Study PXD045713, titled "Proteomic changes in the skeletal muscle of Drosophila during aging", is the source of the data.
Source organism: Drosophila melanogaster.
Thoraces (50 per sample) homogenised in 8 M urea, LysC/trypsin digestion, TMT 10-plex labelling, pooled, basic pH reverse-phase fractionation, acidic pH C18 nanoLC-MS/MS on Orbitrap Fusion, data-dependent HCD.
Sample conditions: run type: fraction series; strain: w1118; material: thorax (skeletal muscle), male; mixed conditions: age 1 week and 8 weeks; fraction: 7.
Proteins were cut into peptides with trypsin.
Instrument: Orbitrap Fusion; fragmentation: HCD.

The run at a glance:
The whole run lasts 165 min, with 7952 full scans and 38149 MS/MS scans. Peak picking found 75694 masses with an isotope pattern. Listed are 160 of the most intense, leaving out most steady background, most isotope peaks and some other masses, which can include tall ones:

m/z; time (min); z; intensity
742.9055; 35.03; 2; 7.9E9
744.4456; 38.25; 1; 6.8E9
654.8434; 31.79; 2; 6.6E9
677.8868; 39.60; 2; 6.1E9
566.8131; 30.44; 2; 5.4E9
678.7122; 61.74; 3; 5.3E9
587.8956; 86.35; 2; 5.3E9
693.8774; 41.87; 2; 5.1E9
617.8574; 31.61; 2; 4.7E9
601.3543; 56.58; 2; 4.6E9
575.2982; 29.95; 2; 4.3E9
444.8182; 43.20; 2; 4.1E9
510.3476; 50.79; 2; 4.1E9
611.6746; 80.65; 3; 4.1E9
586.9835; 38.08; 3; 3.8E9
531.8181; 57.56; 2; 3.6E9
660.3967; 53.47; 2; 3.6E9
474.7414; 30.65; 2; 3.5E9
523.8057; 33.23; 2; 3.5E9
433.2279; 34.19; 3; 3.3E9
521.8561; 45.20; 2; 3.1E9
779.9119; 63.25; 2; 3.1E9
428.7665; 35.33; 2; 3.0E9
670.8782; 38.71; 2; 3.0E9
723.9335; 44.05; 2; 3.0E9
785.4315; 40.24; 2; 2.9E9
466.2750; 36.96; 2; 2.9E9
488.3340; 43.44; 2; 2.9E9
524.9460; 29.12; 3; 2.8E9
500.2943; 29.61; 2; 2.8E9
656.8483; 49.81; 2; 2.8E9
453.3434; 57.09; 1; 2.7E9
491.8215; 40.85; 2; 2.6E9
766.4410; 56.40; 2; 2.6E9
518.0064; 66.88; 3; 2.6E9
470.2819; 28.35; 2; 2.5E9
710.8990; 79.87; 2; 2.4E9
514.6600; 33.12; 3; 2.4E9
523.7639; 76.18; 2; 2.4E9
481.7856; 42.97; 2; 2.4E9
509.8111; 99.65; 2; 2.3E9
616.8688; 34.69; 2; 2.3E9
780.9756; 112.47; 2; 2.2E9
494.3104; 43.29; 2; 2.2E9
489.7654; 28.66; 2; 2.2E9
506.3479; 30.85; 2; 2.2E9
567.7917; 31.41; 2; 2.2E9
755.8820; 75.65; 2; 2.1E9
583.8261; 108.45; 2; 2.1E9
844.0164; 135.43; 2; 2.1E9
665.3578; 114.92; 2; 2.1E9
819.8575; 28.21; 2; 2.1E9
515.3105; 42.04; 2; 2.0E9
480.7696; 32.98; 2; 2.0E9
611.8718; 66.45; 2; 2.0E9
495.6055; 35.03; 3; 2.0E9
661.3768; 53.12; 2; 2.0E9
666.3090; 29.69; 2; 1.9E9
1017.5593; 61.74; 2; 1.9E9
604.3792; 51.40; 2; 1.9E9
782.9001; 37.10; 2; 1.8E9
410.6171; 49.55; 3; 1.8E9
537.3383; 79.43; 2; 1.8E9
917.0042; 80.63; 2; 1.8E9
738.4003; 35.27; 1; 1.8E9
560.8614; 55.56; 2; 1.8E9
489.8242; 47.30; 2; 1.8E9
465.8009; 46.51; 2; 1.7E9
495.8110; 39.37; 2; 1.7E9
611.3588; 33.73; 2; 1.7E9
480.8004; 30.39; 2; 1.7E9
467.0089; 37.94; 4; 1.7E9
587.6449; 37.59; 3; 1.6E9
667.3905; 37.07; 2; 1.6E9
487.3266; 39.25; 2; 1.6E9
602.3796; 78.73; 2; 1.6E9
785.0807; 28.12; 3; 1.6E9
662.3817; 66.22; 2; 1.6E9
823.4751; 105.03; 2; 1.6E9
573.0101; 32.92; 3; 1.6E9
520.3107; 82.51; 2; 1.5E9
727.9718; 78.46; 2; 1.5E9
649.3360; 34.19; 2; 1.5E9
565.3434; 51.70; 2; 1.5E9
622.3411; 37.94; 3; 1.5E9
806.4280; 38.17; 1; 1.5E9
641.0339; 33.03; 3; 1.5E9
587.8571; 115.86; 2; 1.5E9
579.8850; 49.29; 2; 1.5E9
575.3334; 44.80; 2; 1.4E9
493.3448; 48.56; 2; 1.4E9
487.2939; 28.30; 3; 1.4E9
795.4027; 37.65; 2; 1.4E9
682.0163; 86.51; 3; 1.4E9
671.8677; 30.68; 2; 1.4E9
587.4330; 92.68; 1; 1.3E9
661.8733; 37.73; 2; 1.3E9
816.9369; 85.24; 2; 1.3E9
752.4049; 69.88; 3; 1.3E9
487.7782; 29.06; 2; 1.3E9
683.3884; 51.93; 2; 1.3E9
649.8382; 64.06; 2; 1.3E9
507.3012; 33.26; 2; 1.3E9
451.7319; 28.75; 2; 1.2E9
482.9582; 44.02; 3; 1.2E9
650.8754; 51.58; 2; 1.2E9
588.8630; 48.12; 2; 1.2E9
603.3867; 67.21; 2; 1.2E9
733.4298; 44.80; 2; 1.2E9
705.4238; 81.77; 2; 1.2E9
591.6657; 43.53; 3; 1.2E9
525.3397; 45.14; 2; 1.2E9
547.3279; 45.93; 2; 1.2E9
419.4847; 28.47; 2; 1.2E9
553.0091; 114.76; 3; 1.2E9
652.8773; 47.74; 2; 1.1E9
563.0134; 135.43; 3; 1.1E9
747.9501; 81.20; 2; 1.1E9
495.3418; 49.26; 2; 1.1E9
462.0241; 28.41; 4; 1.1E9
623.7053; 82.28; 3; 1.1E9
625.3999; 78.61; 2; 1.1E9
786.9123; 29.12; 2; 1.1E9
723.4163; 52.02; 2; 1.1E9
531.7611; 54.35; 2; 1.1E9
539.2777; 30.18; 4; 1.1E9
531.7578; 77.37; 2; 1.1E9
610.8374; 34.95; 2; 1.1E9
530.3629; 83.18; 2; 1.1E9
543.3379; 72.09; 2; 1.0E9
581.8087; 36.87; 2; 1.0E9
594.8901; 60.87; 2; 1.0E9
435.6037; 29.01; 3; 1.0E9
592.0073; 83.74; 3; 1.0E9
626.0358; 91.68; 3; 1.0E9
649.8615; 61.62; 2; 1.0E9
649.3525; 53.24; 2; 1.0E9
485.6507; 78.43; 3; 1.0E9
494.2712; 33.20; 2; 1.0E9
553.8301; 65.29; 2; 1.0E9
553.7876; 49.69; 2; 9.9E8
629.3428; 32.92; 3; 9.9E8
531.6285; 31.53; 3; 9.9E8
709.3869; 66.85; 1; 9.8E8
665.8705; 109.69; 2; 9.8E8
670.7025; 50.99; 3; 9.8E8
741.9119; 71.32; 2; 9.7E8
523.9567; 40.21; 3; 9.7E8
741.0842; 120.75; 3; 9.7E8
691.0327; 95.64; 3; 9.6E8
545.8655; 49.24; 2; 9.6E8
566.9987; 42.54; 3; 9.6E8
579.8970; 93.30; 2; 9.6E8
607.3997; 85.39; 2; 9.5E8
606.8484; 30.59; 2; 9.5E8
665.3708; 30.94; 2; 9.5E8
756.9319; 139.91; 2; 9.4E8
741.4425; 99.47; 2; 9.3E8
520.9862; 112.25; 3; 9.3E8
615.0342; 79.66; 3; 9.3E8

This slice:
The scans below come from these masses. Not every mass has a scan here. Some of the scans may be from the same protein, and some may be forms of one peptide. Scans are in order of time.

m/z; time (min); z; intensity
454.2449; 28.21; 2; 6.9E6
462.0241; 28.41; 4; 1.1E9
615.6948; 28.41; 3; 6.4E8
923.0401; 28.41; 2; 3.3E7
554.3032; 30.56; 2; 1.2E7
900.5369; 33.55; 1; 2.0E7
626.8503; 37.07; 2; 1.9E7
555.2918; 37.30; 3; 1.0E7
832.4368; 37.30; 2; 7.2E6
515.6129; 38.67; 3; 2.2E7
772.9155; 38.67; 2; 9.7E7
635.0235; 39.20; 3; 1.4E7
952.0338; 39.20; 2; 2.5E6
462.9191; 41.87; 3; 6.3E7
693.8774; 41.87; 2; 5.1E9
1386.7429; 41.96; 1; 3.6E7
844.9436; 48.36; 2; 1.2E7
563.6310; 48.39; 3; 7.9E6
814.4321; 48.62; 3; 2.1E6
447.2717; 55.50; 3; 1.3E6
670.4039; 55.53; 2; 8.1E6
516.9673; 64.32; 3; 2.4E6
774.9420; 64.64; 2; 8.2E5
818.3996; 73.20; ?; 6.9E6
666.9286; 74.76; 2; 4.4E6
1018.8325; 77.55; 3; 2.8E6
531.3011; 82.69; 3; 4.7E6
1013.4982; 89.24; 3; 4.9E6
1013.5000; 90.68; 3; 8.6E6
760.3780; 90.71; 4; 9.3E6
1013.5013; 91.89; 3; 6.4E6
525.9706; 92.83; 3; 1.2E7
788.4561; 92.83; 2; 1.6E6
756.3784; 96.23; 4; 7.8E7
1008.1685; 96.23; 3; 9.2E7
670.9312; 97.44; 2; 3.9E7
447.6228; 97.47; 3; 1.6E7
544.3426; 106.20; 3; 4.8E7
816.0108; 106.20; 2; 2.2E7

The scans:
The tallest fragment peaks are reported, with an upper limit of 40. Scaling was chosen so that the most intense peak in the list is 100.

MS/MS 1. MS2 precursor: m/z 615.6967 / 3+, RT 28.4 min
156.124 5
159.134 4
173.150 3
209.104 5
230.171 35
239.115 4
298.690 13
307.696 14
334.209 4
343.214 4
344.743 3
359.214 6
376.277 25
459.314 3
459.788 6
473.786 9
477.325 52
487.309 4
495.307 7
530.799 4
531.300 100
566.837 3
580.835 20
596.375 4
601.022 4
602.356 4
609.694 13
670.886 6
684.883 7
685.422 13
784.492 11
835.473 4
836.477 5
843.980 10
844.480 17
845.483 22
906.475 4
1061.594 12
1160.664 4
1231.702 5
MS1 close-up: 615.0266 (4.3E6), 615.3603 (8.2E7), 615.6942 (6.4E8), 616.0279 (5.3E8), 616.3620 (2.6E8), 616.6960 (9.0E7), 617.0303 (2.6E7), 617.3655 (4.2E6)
Possible identities:
* [+229.1629]-EK[+229.1629]TEDVAHTK[+229.1629]	high, 99%
Annotated peaks: y(1) 376.277; y(2) 477.325; y(3)^2 307.696; y(4) 685.422; y(4)^2 343.214; y(5) 784.492; b(1) 359.214; b(4)^2 473.786; b(5) 1061.594; b(5)^2 531.300; b(6) 1160.664; b(6)^2 580.835; b(7) 1231.702; b(8)^2 684.883; y(2)-18 459.314; y(3)-18 596.375; y(3)-18^2 298.690; y(4)-18^2 334.209; p-18^3 609.694; int(AH) 209.104; int(HT) 239.115; intact tag 230.171

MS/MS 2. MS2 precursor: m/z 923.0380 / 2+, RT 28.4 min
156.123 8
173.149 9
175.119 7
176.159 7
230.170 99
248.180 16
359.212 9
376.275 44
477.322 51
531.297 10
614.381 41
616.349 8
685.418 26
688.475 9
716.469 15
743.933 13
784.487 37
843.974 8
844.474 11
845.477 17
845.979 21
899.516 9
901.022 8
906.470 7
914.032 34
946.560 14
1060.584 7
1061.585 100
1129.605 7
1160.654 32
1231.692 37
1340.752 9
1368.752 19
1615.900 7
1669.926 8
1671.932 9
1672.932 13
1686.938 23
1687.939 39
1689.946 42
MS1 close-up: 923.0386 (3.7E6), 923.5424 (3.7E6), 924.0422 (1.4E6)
Same neutral mass as scan 1, at another charge and at about the same time. Shared peaks include scan 1's b(5), b(5)^2, b(6), b(7), y(1), y(2), y(4) and y(5).
Possible identities:
* [+229.1629]-EK[+229.1629]TEDVAHTK[+229.1629]	high, 99%
Annotated peaks: y(1) 376.275; y(2) 477.322; y(3) 614.381; y(4) 685.418; y(5) 784.487; y(6) 899.516; y(8) 1129.605; y(9)^2 743.933; b(1) 359.212; b(2) 716.469; b(4) 946.560; b(5) 1061.585; b(5)^2 531.297; b(6) 1160.654; b(7) 1231.692; b(7)^2 616.349; b(8) 1368.752; a(2) 688.475; a(8) 1340.752; p-18^2 914.032; intact tag 230.170

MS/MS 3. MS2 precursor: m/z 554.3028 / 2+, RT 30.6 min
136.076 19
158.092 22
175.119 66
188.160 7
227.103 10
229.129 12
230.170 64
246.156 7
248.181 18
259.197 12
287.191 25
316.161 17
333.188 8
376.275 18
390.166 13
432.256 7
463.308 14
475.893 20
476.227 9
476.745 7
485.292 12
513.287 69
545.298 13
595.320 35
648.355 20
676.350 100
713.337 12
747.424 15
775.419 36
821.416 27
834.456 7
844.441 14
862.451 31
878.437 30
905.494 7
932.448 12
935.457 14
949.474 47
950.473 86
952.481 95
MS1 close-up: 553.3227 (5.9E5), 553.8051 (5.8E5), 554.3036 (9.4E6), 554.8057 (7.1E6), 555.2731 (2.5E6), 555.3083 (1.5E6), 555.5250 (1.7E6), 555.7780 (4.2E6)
Possible identities:
* [+229.1629]-GPEYVSAR	high, 99%
Annotated peaks: y(1) 175.119; y(2) 246.156; y(3) 333.188; y(4) 432.256; y(5) 595.320; y(7) 821.416; b(1) 287.191; b(3) 513.287; b(4) 676.350; b(5) 775.419; b(6) 862.451; y(1)-17 158.092; y(2)-17 229.129; y(3)-17 316.161; b(6)-18 844.441; a(1) 259.197; a(3) 485.292; a(4) 648.355; a(5) 747.424; a(6) 834.456; p-18^2 545.298; int(PE) 227.103; int(PEY) 390.166; Y immonium 136.076; intact tag 230.170

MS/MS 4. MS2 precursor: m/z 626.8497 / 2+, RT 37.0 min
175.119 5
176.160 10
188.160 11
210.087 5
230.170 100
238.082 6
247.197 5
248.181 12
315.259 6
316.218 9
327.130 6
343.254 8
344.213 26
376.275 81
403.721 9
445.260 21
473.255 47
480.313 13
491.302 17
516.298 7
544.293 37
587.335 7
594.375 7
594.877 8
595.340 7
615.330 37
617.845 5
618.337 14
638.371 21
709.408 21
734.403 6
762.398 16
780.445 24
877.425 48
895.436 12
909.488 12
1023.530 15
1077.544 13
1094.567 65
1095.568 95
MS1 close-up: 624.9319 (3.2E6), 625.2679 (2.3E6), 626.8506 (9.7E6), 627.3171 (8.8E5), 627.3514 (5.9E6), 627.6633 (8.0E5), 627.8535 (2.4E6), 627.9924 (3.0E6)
Possible identities:
* [+229.1629]-NEAAFDK[+229.1629]	high, 99%
Annotated peaks: y(1) 376.275; y(2) 491.302; y(3) 638.371; y(4) 709.408; y(5) 780.445; y(6) 909.488; b(1) 344.213; b(2) 473.255; b(3) 544.293; b(4) 615.330; b(5) 762.398; b(6) 877.425; a(1) 316.218; a(2) 445.260; a(3) 516.298; a(4) 587.335; a(5) 734.403; p-18^2 617.845; p-17^2 618.337; intact tag 230.170

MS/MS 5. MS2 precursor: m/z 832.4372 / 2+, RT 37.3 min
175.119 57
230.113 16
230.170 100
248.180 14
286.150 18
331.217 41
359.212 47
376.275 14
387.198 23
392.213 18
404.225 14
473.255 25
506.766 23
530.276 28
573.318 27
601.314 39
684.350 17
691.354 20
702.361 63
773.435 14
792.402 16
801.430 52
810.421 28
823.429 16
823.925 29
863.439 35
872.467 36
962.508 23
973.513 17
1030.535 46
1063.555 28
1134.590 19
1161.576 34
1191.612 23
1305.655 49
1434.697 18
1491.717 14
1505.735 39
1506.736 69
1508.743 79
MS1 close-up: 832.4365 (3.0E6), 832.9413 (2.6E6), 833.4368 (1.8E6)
Possible identities:
* [+229.1629]-ENGATVATGMVTQR	high, 99%
Annotated peaks: y(1) 175.119; y(3) 404.225; y(6) 691.354; y(7) 792.402; y(8) 863.439; y(9) 962.508; y(10) 1063.555; y(11) 1134.590; y(12) 1191.612; y(13) 1305.655; b(1) 359.212; b(2) 473.255; b(3) 530.276; b(4) 601.314; b(5) 702.361; b(6) 801.430; b(7) 872.467; b(8) 973.513; b(9) 1030.535; b(10) 1161.576; y(2)-17 286.150; y(3)-17 387.198; b(5)-18 684.350; a(1) 331.217; a(4) 573.318; a(6) 773.435; p-18^2 823.429; p-17^2 823.925; int(TQ) 230.113; intact tag 230.170

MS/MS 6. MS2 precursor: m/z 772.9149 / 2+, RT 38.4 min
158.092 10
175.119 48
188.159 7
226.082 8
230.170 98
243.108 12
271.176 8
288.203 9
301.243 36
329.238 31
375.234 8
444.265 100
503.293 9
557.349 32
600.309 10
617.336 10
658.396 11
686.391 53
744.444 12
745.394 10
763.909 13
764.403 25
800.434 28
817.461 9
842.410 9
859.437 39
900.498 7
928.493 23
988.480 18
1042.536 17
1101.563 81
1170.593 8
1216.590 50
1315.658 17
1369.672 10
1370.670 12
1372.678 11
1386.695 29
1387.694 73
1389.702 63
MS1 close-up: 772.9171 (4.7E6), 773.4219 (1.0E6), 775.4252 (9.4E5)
Possible identities:
* [+229.1629]-VDLENQNQSLR	high, 99%
Annotated peaks: y(1) 175.119; y(2) 288.203; y(3) 375.234; y(4) 503.293; y(5) 617.336; y(6) 745.394; y(7) 859.437; y(8) 988.480; y(9) 1101.563; y(10) 1216.590; b(1) 329.238; b(2) 444.265; b(3) 557.349; b(4) 686.391; b(5) 800.434; b(6) 928.493; b(7) 1042.536; b(8) 1170.593; y(1)-17 158.092; y(2)-17 271.176; y(5)-17 600.309; y(7)-17 842.410; a(1) 301.243; a(4) 658.396; a(6) 900.498; p-18^2 763.909; p-17^2 764.403; int(NQ) 243.108; intact tag 230.170

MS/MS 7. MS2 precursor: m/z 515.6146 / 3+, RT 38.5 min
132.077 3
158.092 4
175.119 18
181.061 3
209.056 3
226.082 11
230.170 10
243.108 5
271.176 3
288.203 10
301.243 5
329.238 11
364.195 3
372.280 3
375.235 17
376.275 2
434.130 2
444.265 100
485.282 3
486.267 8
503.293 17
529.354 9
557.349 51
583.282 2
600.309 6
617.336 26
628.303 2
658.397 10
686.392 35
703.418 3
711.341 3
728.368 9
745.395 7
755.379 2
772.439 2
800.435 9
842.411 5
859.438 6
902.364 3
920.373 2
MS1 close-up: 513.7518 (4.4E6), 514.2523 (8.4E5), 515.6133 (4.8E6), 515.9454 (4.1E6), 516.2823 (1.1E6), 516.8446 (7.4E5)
Same neutral mass as scan 6, at another charge and at about the same time. Shared peaks include scan 6's b(5), y(1), y(2), y(3), y(4), y(5), y(6) and y(7).
Possible identities:
* [+229.1629]-VDLENQNQSLR	high, 99%
Annotated peaks: y(1) 175.119; y(2) 288.203; y(3) 375.235; y(4) 503.293; y(5) 617.336; y(6) 745.395; y(7) 859.438; b(1) 329.238; b(2) 444.265; b(3) 557.349; b(4) 686.392; b(5) 800.435; y(1)-17 158.092; y(2)-17 271.176; y(4)-18 485.282; y(4)-17 486.267; y(5)-17 600.309; y(6)-17 728.368; y(6)-18^2 364.195; y(7)-17 842.411; a(1) 301.243; a(3) 529.354; a(4) 658.397; a(5) 772.439; int(NQ) 243.108; intact tag 230.170

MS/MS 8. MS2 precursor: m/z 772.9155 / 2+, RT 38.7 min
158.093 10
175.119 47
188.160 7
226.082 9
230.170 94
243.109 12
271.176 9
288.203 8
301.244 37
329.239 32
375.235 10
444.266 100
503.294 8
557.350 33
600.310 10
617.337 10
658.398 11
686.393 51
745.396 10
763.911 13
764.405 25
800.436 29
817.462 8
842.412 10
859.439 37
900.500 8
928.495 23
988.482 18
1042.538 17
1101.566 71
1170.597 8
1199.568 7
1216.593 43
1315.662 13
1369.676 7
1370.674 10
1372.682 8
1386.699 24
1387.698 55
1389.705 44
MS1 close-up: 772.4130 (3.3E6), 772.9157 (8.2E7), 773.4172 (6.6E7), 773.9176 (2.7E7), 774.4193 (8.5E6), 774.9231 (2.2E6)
The same precursor as scan 6 and at about the same time. Recurring here: that scan's y(3), y(4), y(5), y(6), y(7), y(8), y(9) and y(10).
Possible identities:
* [+229.1629]-VDLENQNQSLR	high, 99%
Annotated peaks: y(1) 175.119; y(2) 288.203; y(3) 375.235; y(4) 503.294; y(5) 617.337; y(6) 745.396; y(7) 859.439; y(8) 988.482; y(9) 1101.566; y(10) 1216.593; b(1) 329.239; b(2) 444.266; b(3) 557.350; b(4) 686.393; b(5) 800.436; b(6) 928.495; b(7) 1042.538; b(8) 1170.597; y(1)-17 158.093; y(2)-17 271.176; y(5)-17 600.310; y(7)-17 842.412; y(10)-17 1199.568; a(1) 301.244; a(4) 658.398; a(6) 900.500; p-18^2 763.911; p-17^2 764.405; int(NQ) 243.109; intact tag 230.170

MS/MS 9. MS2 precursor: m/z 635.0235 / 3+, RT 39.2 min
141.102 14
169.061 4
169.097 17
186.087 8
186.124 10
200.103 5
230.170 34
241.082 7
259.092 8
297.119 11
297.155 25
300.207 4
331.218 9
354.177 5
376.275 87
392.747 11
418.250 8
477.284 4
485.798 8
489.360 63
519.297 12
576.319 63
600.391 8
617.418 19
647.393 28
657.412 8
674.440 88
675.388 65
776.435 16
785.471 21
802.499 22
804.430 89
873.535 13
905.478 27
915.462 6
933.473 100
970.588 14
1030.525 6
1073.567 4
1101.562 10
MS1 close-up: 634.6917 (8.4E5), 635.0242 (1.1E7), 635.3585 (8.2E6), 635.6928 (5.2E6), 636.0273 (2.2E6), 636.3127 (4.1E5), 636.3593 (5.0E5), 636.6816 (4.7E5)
Possible identities:
* [+229.1629]-TSTGVEEPAQGQLK[+229.1629]	high, 99%
Annotated peaks: y(1) 376.275; y(2) 489.360; y(3) 617.418; y(4) 674.440; y(5) 802.499; y(6) 873.535; y(7) 970.588; y(7)^2 485.798; b(1) 331.218; b(2) 418.250; b(3) 519.297; b(4) 576.319; b(5) 675.388; b(6) 804.430; b(7) 933.473; b(8) 1030.525; b(9) 1101.562; y(3)-17 600.391; y(4)-17 657.412; y(5)-17 785.471; y(7)-17^2 477.284; b(7)-18 915.462; a(5) 647.393; a(6) 776.435; a(7) 905.478; a(9) 1073.567; int(PA-28) 141.102; int(PA) 169.097; int(QG) 186.087; int(AQ) 200.103; int(EE-18) 241.082; int(EE) 259.092; int(PAQ) 297.155; int(PAQG) 354.177; intact tag 230.170

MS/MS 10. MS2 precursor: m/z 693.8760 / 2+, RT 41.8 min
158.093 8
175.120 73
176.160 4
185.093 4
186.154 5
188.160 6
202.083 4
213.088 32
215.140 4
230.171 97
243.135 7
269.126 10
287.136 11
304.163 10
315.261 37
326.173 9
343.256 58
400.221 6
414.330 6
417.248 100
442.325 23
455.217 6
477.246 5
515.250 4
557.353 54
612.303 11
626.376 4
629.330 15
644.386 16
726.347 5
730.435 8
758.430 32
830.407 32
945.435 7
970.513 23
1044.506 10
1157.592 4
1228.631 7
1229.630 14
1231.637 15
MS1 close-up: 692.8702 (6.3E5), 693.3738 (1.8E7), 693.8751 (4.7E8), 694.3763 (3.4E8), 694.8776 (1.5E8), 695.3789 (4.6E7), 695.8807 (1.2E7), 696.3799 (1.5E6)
Possible identities:
* [+229.1629]-LVDSNPDIER	high, 99%
Annotated peaks: y(1) 175.120; y(2) 304.163; y(3) 417.248; y(5) 629.330; y(7) 830.407; y(8) 945.435; y(9) 1044.506; b(1) 343.256; b(2) 442.325; b(3) 557.353; b(4) 644.386; b(5) 758.430; b(7) 970.513; y(1)-17 158.093; y(2)-17 287.136; y(3)-17 400.221; y(4)-17 515.250; y(5)-17 612.303; y(6)-17 726.347; b(4)-18 626.376; a(1) 315.261; a(2) 414.330; a(5) 730.435; int(PD-28) 185.093; int(SN) 202.083; int(PD) 213.088; int(IE-28) 215.140; int(IE) 243.135; int(PDI) 326.173; int(PDIE) 455.217; intact tag 230.171

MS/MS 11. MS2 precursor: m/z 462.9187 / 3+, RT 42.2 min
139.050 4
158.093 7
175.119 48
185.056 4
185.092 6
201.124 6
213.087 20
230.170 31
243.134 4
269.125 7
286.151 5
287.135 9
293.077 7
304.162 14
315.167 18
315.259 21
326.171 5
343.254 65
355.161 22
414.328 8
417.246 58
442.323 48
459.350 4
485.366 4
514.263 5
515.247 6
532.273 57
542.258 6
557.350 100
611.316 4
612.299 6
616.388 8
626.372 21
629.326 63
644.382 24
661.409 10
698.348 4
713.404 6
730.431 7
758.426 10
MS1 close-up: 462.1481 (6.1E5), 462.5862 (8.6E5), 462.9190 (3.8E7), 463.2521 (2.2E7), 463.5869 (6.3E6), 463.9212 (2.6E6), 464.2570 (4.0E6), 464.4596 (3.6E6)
Same neutral mass as scan 10, in a different charge state and at about the same time. Recurring here: that scan's b(2), b(3), b(4), b(5), y(1), y(2), y(3) and y(5).
Possible identities:
* [+229.1629]-LVDSNPDIER	high, 99%
Annotated peaks: y(1) 175.119; y(2) 304.162; y(3) 417.246; y(4) 532.273; y(5) 629.326; y(5)^2 315.167; b(1) 343.254; b(2) 442.323; b(3) 557.350; b(4) 644.382; b(5) 758.426; y(1)-17 158.093; y(2)-18 286.151; y(2)-17 287.135; y(4)-18 514.263; y(4)-17 515.247; y(5)-18 611.316; y(5)-17 612.299; b(4)-18 626.372; a(1) 315.259; a(2) 414.328; a(4) 616.388; a(5) 730.431; int(PD-28) 185.092; int(PD) 213.087; int(IE) 243.134; int(PDI) 326.171; intact tag 230.170

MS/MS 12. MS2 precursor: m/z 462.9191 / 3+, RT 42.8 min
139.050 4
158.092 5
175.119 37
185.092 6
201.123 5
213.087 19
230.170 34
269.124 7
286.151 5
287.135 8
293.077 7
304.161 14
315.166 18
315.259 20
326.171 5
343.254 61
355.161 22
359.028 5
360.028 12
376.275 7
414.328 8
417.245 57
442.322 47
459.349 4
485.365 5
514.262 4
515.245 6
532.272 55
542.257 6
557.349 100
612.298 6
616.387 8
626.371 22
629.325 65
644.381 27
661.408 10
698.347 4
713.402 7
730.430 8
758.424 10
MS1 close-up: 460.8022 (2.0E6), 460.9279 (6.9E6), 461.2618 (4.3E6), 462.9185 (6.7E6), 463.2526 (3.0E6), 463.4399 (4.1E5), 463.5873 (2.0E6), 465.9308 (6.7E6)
The same precursor as scan 11. The peaks in common include that scan's b(4), b(5), y(1), y(2), y(3), y(4), y(5) and y(5)^2.
Possible identities:
* [+229.1629]-LVDSNPDIER	high, 99%
Annotated peaks: y(1) 175.119; y(2) 304.161; y(3) 417.245; y(4) 532.272; y(5) 629.325; y(5)^2 315.166; b(1) 343.254; b(2) 442.322; b(3) 557.349; b(4) 644.381; b(5) 758.424; y(1)-17 158.092; y(2)-18 286.151; y(2)-17 287.135; y(4)-18 514.262; y(4)-17 515.245; y(5)-17 612.298; b(4)-18 626.371; a(1) 315.259; a(2) 414.328; a(4) 616.387; a(5) 730.430; int(PD-28) 185.092; int(PD) 213.087; int(PDI) 326.171; intact tag 230.170

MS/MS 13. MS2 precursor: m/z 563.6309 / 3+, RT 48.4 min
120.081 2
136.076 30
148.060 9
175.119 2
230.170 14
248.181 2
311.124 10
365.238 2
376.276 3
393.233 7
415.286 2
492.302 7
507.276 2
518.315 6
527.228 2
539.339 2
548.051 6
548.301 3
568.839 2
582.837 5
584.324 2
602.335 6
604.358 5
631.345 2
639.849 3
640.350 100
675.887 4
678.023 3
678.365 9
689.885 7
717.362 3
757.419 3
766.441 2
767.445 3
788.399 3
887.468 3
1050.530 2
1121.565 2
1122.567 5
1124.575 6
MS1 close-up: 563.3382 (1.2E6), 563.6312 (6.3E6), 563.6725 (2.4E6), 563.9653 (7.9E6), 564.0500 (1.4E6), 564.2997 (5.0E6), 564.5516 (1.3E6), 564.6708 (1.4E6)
Possible identities:
* [+229.1629]-YVADK[+229.1629]EDVYE	high, 99%
Annotated peaks: y(1) 148.060; y(2) 311.124; b(1) 393.233; b(2) 492.302; b(4) 678.365; b(5)^2 518.315; b(6)^2 582.837; b(7)^2 640.350; b(8)^2 689.885; b(7)-18^2 631.345; a(1) 365.238; int(DK[+229.1629]E-18) 584.324; int(DK[+229.1629]E) 602.335; int(DK[+229.1629]ED) 717.362; Y immonium 136.076; intact tag 230.170

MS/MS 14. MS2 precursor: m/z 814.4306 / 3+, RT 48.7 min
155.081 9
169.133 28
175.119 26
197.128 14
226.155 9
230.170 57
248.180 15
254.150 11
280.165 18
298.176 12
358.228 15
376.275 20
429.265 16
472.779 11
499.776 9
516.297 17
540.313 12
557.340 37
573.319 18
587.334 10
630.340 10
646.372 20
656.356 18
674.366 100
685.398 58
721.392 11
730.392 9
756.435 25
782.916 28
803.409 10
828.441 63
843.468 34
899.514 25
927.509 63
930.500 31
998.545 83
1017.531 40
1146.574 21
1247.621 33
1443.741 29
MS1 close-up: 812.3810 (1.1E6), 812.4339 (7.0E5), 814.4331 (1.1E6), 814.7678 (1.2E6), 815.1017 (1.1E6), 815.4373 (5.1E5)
Possible identities:
* [+229.1629]-QASGTPGVAPVTESSSAGAPSVVR	high, 99%
Annotated peaks: y(1) 175.119; y(5) 557.340; y(7) 685.398; y(8) 756.435; y(9) 843.468; y(10) 930.500; y(11) 1017.531; y(12) 1146.574; y(13) 1247.621; y(15) 1443.741; b(1) 358.228; b(2) 429.265; b(3) 516.297; b(4) 573.319; b(5) 674.366; b(7) 828.441; b(8) 927.509; b(9) 998.545; y(5)-17 540.313; b(5)-18 656.356; a(5) 646.372; a(8) 899.514; int(PG) 155.081; int(PV-28) 169.133; int(PV) 197.128; int(PGV) 254.150; int(PVT-18) 280.165; int(PVT) 298.176; intact tag 230.170

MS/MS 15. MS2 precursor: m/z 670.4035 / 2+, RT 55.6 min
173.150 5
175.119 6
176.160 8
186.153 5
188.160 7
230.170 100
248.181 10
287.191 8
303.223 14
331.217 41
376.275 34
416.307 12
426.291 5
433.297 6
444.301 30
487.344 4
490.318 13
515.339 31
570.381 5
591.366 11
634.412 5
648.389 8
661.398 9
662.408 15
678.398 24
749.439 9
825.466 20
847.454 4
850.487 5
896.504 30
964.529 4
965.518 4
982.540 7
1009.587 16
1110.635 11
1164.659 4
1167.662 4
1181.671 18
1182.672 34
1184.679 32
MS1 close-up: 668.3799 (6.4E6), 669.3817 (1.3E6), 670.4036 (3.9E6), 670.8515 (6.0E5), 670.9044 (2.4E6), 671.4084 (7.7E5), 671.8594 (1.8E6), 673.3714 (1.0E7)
Possible identities:
* [+229.1629]-TIAFSTNK[+229.1629]	high, 99%
Annotated peaks: y(1) 376.275; y(2) 490.318; y(3) 591.366; y(4) 678.398; y(5) 825.466; y(6) 896.504; y(7) 1009.587; b(1) 331.217; b(2) 444.301; b(3) 515.339; b(4) 662.408; b(5) 749.439; b(6) 850.487; b(7) 964.529; b(2)-18 426.291; a(1) 303.223; a(2) 416.307; a(3) 487.344; a(4) 634.412; p-18^2 661.398; intact tag 230.170

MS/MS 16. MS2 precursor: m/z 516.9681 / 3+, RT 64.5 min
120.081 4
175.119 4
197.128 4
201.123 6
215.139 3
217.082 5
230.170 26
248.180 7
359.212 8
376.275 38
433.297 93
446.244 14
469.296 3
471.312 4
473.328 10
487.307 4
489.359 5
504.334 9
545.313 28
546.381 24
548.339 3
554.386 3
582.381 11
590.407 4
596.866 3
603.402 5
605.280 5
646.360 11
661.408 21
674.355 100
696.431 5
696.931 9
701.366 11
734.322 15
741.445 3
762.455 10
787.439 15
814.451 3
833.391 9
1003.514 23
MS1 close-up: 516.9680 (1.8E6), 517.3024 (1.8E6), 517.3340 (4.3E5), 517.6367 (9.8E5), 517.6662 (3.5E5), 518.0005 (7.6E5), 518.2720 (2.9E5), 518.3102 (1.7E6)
Possible identities:
* [+229.1629]-ESVEITDLGK[+229.1629]	high, 99%
Annotated peaks: y(1) 376.275; y(2) 433.297; y(3) 546.381; y(4) 661.408; y(5) 762.455; b(1) 359.212; b(2) 446.244; b(3) 545.313; b(4) 674.355; b(5) 787.439; b(7) 1003.514; a(4) 646.360; int(IT-18) 197.128; int(IT) 215.139; int(TD) 217.082; intact tag 230.170

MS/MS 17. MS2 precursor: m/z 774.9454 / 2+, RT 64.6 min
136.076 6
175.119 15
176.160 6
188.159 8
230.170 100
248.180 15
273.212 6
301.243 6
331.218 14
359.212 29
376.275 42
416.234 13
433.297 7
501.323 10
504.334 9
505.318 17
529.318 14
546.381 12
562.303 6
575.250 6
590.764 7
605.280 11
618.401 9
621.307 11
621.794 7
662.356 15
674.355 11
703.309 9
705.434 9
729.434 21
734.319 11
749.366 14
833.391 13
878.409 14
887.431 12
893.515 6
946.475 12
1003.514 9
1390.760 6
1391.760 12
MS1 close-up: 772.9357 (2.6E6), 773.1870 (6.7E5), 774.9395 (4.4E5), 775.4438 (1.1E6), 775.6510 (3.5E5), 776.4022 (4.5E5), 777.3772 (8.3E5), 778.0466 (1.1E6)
Same neutral mass as scan 16, at another charge and at about the same time. Recurring here: that scan's b(1), b(4), b(7), y(1), y(2) and y(3).
Possible identities:
* [+229.1629]-ESVEITDLGK[+229.1629]	fairly high, 85%
* anything else	very low, 15%
Annotated peaks: y(1) 376.275; y(2) 433.297; y(3) 546.381; b(1) 359.212; b(4) 674.355; b(7) 1003.514; a(1) 331.218; intact tag 230.170
Another precursor seems to contribute: [+229.1629]-EMDEVLVQK[+229.1629]/2 at m/z 774.94, with y(2) 504.334; b(3) 605.280; b(4) 734.319; b(5) 833.391; b(6) 946.475

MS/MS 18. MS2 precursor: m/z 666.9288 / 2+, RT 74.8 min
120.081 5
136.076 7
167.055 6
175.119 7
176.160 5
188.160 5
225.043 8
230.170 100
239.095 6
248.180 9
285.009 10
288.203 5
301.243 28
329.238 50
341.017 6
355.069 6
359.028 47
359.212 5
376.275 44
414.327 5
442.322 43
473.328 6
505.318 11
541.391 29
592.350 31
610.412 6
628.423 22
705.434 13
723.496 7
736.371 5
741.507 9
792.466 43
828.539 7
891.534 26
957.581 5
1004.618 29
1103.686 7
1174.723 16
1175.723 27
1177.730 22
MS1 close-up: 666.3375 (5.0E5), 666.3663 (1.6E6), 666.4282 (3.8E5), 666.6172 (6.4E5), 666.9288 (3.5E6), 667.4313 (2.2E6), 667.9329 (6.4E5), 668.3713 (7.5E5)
Possible identities:
* [+229.1629]-VLVSISEK[+229.1629]	high, 99%
Annotated peaks: y(1) 376.275; y(2) 505.318; y(3) 592.350; y(4) 705.434; y(5) 792.466; y(6) 891.534; y(7) 1004.618; b(1) 329.238; b(2) 442.322; b(3) 541.391; b(4) 628.423; b(5) 741.507; b(6) 828.539; b(7) 957.581; b(4)-18 610.412; b(5)-18 723.496; a(1) 301.243; a(2) 414.327; intact tag 230.170

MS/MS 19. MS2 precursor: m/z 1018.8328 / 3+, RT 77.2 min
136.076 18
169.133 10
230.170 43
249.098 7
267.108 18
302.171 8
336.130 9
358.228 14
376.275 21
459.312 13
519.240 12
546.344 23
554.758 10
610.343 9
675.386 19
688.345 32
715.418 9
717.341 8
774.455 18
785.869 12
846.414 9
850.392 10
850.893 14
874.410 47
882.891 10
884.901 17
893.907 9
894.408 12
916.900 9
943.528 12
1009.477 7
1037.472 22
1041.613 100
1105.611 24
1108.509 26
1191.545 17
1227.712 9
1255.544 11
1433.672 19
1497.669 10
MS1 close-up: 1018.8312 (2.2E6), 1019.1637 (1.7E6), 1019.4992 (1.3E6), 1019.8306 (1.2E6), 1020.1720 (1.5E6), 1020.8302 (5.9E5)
Possible identities:
* [+229.1629]-QNTDGEYAM[+15.9949]LEHESVPGIVESM[+15.9949]K[+229.1629]	fairly high, 90%
Annotated peaks: y(1) 376.275; y(3) 610.343; y(8) 1105.611; b(1) 358.228; b(4) 688.345; b(6) 874.410; b(7) 1037.472; b(8) 1108.509; b(9) 1255.544; b(11) 1497.669; y(2)-64 459.312; y(3)-64 546.344; y(4)-64 675.386; y(5)-64 774.455; y(8)-64 1041.613; y(10)-64 1227.712; b(9)-64 1191.545; b(11)-64 1433.672; b(14)-18^2 916.900; a(6) 846.414; a(7) 1009.477; Y immonium 136.076; intact tag 230.170

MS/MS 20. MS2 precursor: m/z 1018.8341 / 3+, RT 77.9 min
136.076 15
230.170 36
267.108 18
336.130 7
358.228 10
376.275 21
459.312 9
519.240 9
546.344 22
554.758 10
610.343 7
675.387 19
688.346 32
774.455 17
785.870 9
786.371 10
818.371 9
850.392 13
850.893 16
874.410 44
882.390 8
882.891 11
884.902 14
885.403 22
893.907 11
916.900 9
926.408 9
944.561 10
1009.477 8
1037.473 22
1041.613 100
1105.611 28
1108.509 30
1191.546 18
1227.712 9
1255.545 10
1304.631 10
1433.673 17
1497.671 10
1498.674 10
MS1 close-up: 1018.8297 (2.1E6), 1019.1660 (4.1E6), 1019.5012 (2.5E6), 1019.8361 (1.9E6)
The same precursor as scan 19. The peaks in common include scan 19's b(6), b(7), b(8), b(9), b(11), y(1), y(3) and y(8).
Possible identities:
* [+229.1629]-QNTDGEYAM[+15.9949]LEHESVPGIVESM[+15.9949]K[+229.1629]	high, 99%
Annotated peaks: y(1) 376.275; y(3) 610.343; y(8) 1105.611; b(1) 358.228; b(4) 688.346; b(6) 874.410; b(7) 1037.473; b(8) 1108.509; b(9) 1255.545; b(11) 1497.671; b(13)^2 882.390; y(2)-64 459.312; y(3)-64 546.344; y(4)-64 675.387; y(5)-64 774.455; y(7)-64 944.561; y(8)-64 1041.613; y(10)-64 1227.712; b(9)-64 1191.546; b(10)-64 1304.631; b(11)-64 1433.673; b(14)-18^2 916.900; a(7) 1009.477; Y immonium 136.076; intact tag 230.170; b(13)^2 13C 882.891; b(11) 13C 1498.674

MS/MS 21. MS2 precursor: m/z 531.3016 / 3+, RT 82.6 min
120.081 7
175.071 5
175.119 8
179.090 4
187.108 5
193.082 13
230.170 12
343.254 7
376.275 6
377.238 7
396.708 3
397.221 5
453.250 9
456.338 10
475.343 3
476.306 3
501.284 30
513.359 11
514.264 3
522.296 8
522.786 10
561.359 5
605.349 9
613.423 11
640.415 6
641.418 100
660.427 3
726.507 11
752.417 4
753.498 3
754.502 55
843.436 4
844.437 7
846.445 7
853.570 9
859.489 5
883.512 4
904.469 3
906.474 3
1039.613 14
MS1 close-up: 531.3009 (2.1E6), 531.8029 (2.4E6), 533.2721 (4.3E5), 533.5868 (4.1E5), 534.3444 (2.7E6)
Possible identities:
* [+229.1629]-M[+15.9949]HLFDIDVK[+229.1629]	fairly high, 90%
Annotated peaks: y(1) 376.275; y(2) 475.343; b(2) 514.264; F immonium 120.081; intact tag 230.170

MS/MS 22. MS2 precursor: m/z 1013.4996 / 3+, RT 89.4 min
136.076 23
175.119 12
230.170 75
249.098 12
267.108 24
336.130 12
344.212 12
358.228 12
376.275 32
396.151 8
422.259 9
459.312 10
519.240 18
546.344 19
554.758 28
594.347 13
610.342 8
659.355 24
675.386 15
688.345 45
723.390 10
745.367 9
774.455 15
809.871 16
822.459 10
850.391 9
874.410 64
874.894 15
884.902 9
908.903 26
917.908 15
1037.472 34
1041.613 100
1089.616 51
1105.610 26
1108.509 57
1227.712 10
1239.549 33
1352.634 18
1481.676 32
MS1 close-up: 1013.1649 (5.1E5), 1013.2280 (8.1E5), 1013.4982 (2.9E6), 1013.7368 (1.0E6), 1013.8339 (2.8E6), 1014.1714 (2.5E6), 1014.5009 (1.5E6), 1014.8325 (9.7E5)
Relative to scan 19, the neutral mass is about 16.00 Da lighter. Shared peaks include that scan's b(1), b(4), b(6), b(7), b(8), y(1) and y(8). Shifted by that mass: scan 19's b(9) to 1239.549, b(11) to 1481.676, y(3) to 594.347.
Possible identities:
* [+229.1629]-QNTDGEYAMLEHESVP[+15.9949]GIVESMK[+229.1629]	fairly high, 95%
Annotated peaks: y(1) 376.275; y(3) 594.347; y(4) 723.390; y(5) 822.459; y(8) 1105.610; b(1) 358.228; b(4) 688.345; b(5) 745.367; b(6) 874.410; b(7) 1037.472; b(8) 1108.509; b(9) 1239.549; b(10) 1352.634; b(11) 1481.676; b(12)^2 809.871; b(14)^2 917.908; b(14)-18^2 908.903; int(EH-18) 249.098; int(EH) 267.108; int(EHE) 396.151; Y immonium 136.076; intact tag 230.170

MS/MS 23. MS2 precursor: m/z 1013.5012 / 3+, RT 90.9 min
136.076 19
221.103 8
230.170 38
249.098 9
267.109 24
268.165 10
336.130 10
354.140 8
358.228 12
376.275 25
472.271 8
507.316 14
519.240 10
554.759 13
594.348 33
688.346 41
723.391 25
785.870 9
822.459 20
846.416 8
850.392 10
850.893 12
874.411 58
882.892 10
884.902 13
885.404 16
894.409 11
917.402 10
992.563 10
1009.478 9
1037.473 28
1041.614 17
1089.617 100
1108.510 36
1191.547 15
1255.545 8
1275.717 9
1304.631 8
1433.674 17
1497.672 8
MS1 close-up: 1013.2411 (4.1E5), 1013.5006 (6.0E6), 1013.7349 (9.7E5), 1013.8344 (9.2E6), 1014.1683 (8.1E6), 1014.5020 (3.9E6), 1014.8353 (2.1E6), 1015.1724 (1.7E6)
Same precursor as scan 22, but 2 min later. A modification may sit on another residue here, which would move the fragments between the two sites. The peaks in common include scan 22's b(4), b(6), b(7), b(8), y(1), y(3), y(4) and y(5).
Possible identities:
* [+229.1629]-QNTDGEYAM[+15.9949]LEHESVPGIVESMK[+229.1629]	high, 99%
Annotated peaks: y(1) 376.275; y(2) 507.316; y(3) 594.348; y(4) 723.391; y(5) 822.459; y(7) 992.563; y(8) 1089.617; y(10) 1275.717; b(1) 358.228; b(2) 472.271; b(4) 688.346; b(6) 874.411; b(7) 1037.473; b(8) 1108.510; b(9) 1255.545; b(11) 1497.672; b(9)-64 1191.547; b(10)-64 1304.631; b(11)-64 1433.674; a(6) 846.416; a(7) 1009.478; int(EH-18) 249.098; int(EH) 267.109; int(PGI) 268.165; int(HES-18) 336.130; int(HES) 354.140; Y immonium 136.076; intact tag 230.170

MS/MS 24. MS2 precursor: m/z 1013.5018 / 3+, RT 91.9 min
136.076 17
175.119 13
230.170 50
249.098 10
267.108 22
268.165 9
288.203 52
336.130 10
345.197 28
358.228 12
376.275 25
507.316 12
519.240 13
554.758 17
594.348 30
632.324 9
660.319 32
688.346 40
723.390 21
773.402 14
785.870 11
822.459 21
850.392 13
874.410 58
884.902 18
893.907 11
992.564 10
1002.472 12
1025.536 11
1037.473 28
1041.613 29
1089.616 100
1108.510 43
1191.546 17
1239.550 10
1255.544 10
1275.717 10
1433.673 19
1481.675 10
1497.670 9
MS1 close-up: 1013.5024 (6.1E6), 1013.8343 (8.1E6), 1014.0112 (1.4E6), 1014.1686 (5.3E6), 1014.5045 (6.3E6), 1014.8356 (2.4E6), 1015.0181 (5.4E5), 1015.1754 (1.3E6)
Same precursor as scan 23. Shared peaks include that scan's y(1), y(2), y(3), y(4), y(5), y(7), y(8) and y(10).
Possible identities:
* [+229.1629]-QNTDGEYAM[+15.9949]LEHESVPGIVESMK[+229.1629]	high, 98%
Annotated peaks: y(1) 376.275; y(2) 507.316; y(3) 594.348; y(4) 723.390; y(5) 822.459; y(7) 992.564; y(8) 1089.616; y(10) 1275.717; b(1) 358.228; b(4) 688.346; b(6) 874.410; b(7) 1037.473; b(8) 1108.510; b(9) 1255.544; b(11) 1497.670; b(9)-64 1191.546; b(11)-64 1433.673; int(EH-18) 249.098; int(EH) 267.108; int(PGI) 268.165; Y immonium 136.076; intact tag 230.170

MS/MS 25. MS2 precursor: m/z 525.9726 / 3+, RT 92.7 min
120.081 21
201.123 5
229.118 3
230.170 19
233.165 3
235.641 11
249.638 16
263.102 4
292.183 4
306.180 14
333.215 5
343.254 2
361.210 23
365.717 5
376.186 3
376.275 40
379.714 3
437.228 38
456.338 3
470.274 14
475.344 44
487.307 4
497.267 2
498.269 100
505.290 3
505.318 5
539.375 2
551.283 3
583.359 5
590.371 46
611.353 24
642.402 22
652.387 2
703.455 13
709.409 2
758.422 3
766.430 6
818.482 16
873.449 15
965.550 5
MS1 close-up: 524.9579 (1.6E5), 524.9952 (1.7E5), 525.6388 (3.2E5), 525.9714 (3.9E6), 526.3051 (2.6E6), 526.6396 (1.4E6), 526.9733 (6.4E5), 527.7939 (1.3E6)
Compared with scan 21, this peptide measures about 15.99 Da lighter. The peaks in common include scan 21's y(1) and y(2). Moved by the same mass: scan 21's b(2) to 498.269.
Possible identities:
* [+229.1629]-MHLFDIDVK[+229.1629]	high, 99%
Annotated peaks: y(1) 376.275; y(2) 475.344; y(3) 590.371; y(4) 703.455; y(5) 818.482; y(6) 965.550; b(1) 361.210; b(2) 498.269; b(2)^2 249.638; b(3) 611.353; b(3)^2 306.180; b(4) 758.422; b(4)^2 379.714; b(5) 873.449; b(5)^2 437.228; b(7)^2 551.283; a(1) 333.215; a(2) 470.274; a(3) 583.359; int(DI-28) 201.123; int(DI) 229.118; int(FD) 263.102; int(LFD) 376.186; F immonium 120.081; intact tag 230.170

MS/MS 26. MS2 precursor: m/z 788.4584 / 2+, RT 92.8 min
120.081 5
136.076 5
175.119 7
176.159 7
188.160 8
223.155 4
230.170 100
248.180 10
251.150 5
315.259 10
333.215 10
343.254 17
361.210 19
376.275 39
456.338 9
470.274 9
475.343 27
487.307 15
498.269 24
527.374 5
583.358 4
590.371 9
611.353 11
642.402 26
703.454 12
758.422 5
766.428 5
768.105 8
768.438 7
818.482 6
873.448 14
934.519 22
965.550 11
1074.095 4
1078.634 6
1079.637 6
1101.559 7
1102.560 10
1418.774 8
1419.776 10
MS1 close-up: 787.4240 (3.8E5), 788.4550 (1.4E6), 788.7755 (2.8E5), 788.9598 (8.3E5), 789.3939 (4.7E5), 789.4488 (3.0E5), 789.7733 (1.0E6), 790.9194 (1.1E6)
Same neutral mass as scan 25, at another charge and at about the same time. Recurring here: scan 25's b(4), b(5), y(1), y(2), y(3), y(4), y(5) and y(6).
Possible identities:
* [+229.1629]-MHLFDIDVK[+229.1629]	fairly high, 90%
Annotated peaks: y(1) 376.275; y(2) 475.343; y(3) 590.371; y(4) 703.454; y(5) 818.482; y(6) 965.550; y(7) 1078.634; b(1) 361.210; b(2) 498.269; b(3) 611.353; b(4) 758.422; b(5) 873.448; b(7) 1101.559; a(1) 333.215; a(2) 470.274; a(3) 583.358; int(HL-28) 223.155; int(HL) 251.150; F immonium 120.081; intact tag 230.170; y(7) 13C 1079.637

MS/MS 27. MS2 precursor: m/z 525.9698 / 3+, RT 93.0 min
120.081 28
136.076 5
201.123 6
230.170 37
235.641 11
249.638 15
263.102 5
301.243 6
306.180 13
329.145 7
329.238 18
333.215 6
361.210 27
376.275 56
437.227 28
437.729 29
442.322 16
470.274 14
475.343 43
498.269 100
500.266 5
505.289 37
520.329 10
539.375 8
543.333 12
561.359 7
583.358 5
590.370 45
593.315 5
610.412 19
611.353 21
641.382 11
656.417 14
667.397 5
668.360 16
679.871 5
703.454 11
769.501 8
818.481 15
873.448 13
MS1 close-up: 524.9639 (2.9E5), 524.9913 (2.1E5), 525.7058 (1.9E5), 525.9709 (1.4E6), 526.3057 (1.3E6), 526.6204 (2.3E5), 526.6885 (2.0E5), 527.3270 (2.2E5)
Same precursor as scan 25 and at about the same time. Shared peaks include scan 25's b(3)^2, b(5), b(5)^2, y(1), y(2), y(3), y(4) and y(5).
Possible identities:
* [+229.1629]-MHLFDIDVK[+229.1629]	high, 99%
Annotated peaks: y(1) 376.275; y(2) 475.343; y(3) 590.370; y(4) 703.454; y(5) 818.481; b(1) 361.210; b(2) 498.269; b(2)^2 249.638; b(3) 611.353; b(3)^2 306.180; b(5) 873.448; b(5)^2 437.227; a(1) 333.215; a(2) 470.274; a(3) 583.358; int(FD) 263.102; F immonium 120.081; intact tag 230.170; b(5)^2 13C 437.729

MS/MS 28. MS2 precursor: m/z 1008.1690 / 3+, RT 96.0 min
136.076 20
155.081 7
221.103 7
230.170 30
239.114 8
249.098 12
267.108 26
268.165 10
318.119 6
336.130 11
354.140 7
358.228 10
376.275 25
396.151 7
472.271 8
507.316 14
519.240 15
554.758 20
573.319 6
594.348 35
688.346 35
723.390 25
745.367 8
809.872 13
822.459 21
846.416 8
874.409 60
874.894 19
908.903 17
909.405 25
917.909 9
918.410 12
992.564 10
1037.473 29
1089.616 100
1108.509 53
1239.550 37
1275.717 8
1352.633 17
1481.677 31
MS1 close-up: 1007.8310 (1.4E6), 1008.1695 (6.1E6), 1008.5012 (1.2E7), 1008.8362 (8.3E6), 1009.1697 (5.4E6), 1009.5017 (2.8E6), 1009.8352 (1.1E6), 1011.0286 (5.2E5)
Compared with scan 22, this peptide measures about 15.99 Da lighter. Shared peaks include that scan's b(10), b(11), b(12)^2, b(14)^2, y(1), y(3), y(4) and y(5). Shifted by that mass: scan 22's y(8) to 1089.616.
Possible identities:
* [+229.1629]-QNTDGEYAMLEHESVPGIVESMK[+229.1629]	high, 99%
Annotated peaks: y(1) 376.275; y(2) 507.316; y(3) 594.348; y(4) 723.390; y(5) 822.459; y(7) 992.564; y(8) 1089.616; y(10) 1275.717; b(1) 358.228; b(2) 472.271; b(3) 573.319; b(4) 688.346; b(5) 745.367; b(6) 874.409; b(7) 1037.473; b(8) 1108.509; b(9) 1239.550; b(10) 1352.633; b(11) 1481.677; b(12)^2 809.872; b(14)^2 917.909; b(14)-18^2 908.903; a(6) 846.416; int(PG) 155.081; int(EH-28) 239.114; int(EH-18) 249.098; int(EH) 267.108; int(PGI) 268.165; int(HES-18) 336.130; int(HES) 354.140; int(EHE) 396.151; Y immonium 136.076; intact tag 230.170; b(14)-18^2 13C 909.405; b(14)^2 13C 918.410

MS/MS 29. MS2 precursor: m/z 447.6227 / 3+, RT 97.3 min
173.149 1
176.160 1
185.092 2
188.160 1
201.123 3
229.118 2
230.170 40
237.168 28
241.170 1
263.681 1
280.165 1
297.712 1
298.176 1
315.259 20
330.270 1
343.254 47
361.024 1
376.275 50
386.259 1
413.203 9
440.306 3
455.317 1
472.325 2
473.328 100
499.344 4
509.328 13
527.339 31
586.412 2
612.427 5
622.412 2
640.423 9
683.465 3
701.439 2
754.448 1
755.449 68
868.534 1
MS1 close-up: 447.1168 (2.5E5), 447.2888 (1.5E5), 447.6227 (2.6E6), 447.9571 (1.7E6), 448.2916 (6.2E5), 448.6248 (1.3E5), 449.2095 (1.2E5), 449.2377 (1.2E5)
Possible identities:
* [+229.1629]-LPSLDLPK[+229.1629]	high, 99%
Annotated peaks: y(1) 376.275; y(2) 473.328; y(2)^2 237.168; y(3) 586.412; y(4) 701.439; b(1) 343.254; b(2) 440.306; b(3) 527.339; b(4) 640.423; b(5) 755.449; b(6) 868.534; y(2)-18 455.317; b(3)-18 509.328; b(4)-18 622.412; a(1) 315.259; a(3) 499.344; a(4) 612.427; int(PS) 185.092; int(SL) 201.123; int(LD) 229.118; int(PSL-18) 280.165; int(PSL) 298.176; int(PSLD) 413.203; intact tag 230.170

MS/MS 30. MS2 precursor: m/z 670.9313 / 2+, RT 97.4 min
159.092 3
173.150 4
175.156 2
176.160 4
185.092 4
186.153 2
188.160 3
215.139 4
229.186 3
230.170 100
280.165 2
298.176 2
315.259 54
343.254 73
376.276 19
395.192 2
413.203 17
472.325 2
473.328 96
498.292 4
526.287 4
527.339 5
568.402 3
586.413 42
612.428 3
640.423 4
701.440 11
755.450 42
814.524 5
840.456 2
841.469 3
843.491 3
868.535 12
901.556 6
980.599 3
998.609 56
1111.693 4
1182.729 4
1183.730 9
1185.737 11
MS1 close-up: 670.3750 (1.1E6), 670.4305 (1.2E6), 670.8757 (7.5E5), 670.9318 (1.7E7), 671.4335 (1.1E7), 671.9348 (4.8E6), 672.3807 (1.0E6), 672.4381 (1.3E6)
The same neutral mass as scan 29, at another charge and at about the same time. Shared peaks include scan 29's b(3), b(4), b(5), b(6), y(1), y(2), y(3) and y(4).
Possible identities:
* [+229.1629]-LPSLDLPK[+229.1629]	high, 99%
Annotated peaks: y(1) 376.276; y(2) 473.328; y(3) 586.413; y(4) 701.440; y(5) 814.524; y(6) 901.556; y(7) 998.609; b(1) 343.254; b(3) 527.339; b(4) 640.423; b(5) 755.450; b(6) 868.535; y(3)-18 568.402; y(7)-18 980.599; a(1) 315.259; a(4) 612.428; int(PS) 185.092; int(PSL-18) 280.165; int(PSL) 298.176; int(PSLD) 413.203; int(PSLDL) 526.287; intact tag 230.170

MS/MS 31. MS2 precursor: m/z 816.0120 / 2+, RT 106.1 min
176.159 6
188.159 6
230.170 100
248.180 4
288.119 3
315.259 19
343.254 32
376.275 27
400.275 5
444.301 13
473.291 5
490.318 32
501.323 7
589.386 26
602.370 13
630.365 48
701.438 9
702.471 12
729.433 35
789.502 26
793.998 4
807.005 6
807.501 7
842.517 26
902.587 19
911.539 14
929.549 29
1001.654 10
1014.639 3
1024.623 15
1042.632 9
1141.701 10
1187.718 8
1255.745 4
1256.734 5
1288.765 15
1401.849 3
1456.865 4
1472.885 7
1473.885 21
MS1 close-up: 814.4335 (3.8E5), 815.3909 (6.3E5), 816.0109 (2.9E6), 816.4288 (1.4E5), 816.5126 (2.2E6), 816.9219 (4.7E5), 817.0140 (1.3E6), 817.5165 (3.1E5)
Possible identities:
* [+229.1629]-LTGEVLSIVNK[+229.1629]	high, 99%
Annotated peaks: y(1) 376.275; y(2) 490.318; y(3) 589.386; y(4) 702.471; y(5) 789.502; y(6) 902.587; y(7) 1001.654; y(9) 1187.718; y(10) 1288.765; b(1) 343.254; b(2) 444.301; b(3) 501.323; b(4) 630.365; b(5) 729.433; b(6) 842.517; b(7) 929.549; b(8) 1042.632; b(9) 1141.701; b(10) 1255.745; y(2)-17 473.291; b(7)-18 911.539; b(8)-18 1024.623; a(1) 315.259; a(4) 602.370; a(5) 701.438; a(8) 1014.639; p-18^2 807.005; p-17^2 807.501; int(TGE) 288.119; intact tag 230.170

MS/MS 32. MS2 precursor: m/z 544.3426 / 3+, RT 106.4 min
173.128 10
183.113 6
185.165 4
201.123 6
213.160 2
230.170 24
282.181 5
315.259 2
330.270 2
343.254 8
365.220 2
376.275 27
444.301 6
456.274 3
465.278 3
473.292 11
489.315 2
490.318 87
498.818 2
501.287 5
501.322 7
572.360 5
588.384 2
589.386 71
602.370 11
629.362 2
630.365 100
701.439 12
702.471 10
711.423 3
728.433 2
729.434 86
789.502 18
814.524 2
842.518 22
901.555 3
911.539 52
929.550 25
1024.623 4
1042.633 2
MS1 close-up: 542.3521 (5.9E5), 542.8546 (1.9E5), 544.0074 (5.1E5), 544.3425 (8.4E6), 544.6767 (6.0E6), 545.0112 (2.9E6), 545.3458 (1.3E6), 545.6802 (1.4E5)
Same neutral mass as scan 31, at another charge and at about the same time. The peaks in common include scan 31's b(6), b(7), b(8), y(1), y(2), y(3), y(4) and y(5).
Possible identities:
* [+229.1629]-LTGEVLSIVNK[+229.1629]	high, 99%
Annotated peaks: y(1) 376.275; y(2) 490.318; y(3) 589.386; y(4) 702.471; y(5) 789.502; b(1) 343.254; b(2) 444.301; b(3) 501.322; b(4) 630.365; b(5) 729.434; b(6) 842.518; b(7) 929.550; b(8) 1042.633; y(2)-17 473.292; y(3)-17 572.360; b(5)-18 711.423; b(7)-18 911.539; b(8)-18 1024.623; a(1) 315.259; a(4) 602.370; a(5) 701.439; a(6) 814.524; a(7) 901.555; int(LS-28) 173.128; int(LS-18) 183.113; int(VL-28) 185.165; int(LS) 201.123; int(VL) 213.160; intact tag 230.170

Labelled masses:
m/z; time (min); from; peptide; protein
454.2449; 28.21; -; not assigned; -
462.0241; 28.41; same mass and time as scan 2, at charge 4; [+229.1629]-EK[+229.1629]TEDVAHTK[+229.1629]; Idh3g
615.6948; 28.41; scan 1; [+229.1629]-EK[+229.1629]TEDVAHTK[+229.1629]; Idh3g
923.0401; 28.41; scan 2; [+229.1629]-EK[+229.1629]TEDVAHTK[+229.1629]; Idh3g
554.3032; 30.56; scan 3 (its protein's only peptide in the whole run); [+229.1629]-GPEYVSAR; Sf3b1 (rests on one peptide)
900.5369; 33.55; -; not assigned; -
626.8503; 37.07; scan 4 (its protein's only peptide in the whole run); [+229.1629]-NEAAFDK[+229.1629]; Gnmt (rests on one peptide)
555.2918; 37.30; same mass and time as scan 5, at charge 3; [+229.1629]-ENGATVATGMVTQR; mEFTu2
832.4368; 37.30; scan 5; [+229.1629]-ENGATVATGMVTQR; mEFTu2
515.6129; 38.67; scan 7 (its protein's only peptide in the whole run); [+229.1629]-VDLENQNQSLR; LamC (rests on one peptide)
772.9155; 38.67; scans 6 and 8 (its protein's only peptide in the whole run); [+229.1629]-VDLENQNQSLR; LamC (rests on one peptide)
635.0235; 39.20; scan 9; [+229.1629]-TSTGVEEPAQGQLK[+229.1629]; Wnk
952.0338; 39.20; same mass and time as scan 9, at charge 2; [+229.1629]-TSTGVEEPAQGQLK[+229.1629]; Wnk
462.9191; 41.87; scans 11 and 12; [+229.1629]-LVDSNPDIER; ATPsynCF6
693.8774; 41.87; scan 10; [+229.1629]-LVDSNPDIER; ATPsynCF6
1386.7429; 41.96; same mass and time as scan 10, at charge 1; [+229.1629]-LVDSNPDIER; ATPsynCF6
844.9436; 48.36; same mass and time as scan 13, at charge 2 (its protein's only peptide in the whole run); [+229.1629]-YVADK[+229.1629]EDVYE; ND-ACP (rests on one peptide)
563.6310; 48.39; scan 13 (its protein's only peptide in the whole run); [+229.1629]-YVADK[+229.1629]EDVYE; ND-ACP (rests on one peptide)
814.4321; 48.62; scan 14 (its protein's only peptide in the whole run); [+229.1629]-QASGTPGVAPVTESSSAGAPSVVR; Rich (rests on one peptide)
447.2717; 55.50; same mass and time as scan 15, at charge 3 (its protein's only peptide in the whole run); [+229.1629]-TIAFSTNK[+229.1629]; RE15216p (Q8MS38) (rests on one peptide)
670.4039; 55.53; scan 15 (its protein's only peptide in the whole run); [+229.1629]-TIAFSTNK[+229.1629]; RE15216p (Q8MS38) (rests on one peptide)
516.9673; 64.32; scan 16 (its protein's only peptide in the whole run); [+229.1629]-ESVEITDLGK[+229.1629]; IP12334p (Q9VIX8) (rests on one peptide)
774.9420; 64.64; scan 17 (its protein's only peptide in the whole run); [+229.1629]-ESVEITDLGK[+229.1629]; IP12334p (Q9VIX8) (rests on one peptide)
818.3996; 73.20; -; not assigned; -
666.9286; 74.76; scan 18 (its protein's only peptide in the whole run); [+229.1629]-VLVSISEK[+229.1629]; Gamma-tubulin complex component (Q5BIB1) (rests on one peptide)
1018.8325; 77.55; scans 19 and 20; [+229.1629]-QNTDGEYAM[+15.9949]LEHESVPGIVESM[+15.9949]K[+229.1629]; Idh3g
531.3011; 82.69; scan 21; [+229.1629]-M[+15.9949]HLFDIDVK[+229.1629]; omega-amidase (Q9VHE4)
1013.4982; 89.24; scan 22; [+229.1629]-QNTDGEYAMLEHESVP[+15.9949]GIVESMK[+229.1629]; Idh3g
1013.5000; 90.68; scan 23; [+229.1629]-QNTDGEYAM[+15.9949]LEHESVPGIVESMK[+229.1629]; Idh3g
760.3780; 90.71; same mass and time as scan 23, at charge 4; [+229.1629]-QNTDGEYAM[+15.9949]LEHESVPGIVESMK[+229.1629]; Idh3g
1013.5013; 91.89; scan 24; [+229.1629]-QNTDGEYAM[+15.9949]LEHESVPGIVESMK[+229.1629]; Idh3g
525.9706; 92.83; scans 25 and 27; [+229.1629]-MHLFDIDVK[+229.1629]; omega-amidase (Q9VHE4)
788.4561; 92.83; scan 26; [+229.1629]-MHLFDIDVK[+229.1629]; omega-amidase (Q9VHE4)
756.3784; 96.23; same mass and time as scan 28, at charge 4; [+229.1629]-QNTDGEYAMLEHESVPGIVESMK[+229.1629]; Idh3g
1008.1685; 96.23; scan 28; [+229.1629]-QNTDGEYAMLEHESVPGIVESMK[+229.1629]; Idh3g
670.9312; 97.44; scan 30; [+229.1629]-LPSLDLPK[+229.1629]; mEFTu2
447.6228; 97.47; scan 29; [+229.1629]-LPSLDLPK[+229.1629]; mEFTu2
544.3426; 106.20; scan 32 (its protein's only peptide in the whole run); [+229.1629]-LTGEVLSIVNK[+229.1629]; Flo1 (rests on one peptide)
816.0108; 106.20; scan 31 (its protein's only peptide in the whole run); [+229.1629]-LTGEVLSIVNK[+229.1629]; Flo1 (rests on one peptide)

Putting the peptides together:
- Scans 1, 2, 19, 20, 22, 23, 24 and 28: 2 peptides of Isocitrate dehydrogenase (NAD(+)) 3 non-catalytic subunit gamma, isoform A (Idh3g, Q8MT18). These scans cover residues 28-37 and 171-193 of its 402 residues.
- Scans 5, 29 and 30: 2 peptides of Elongation factor Tu, mitochondrial (mEFTu2, Q7K3V6). These scans cover residues 425-446 of its 456 residues.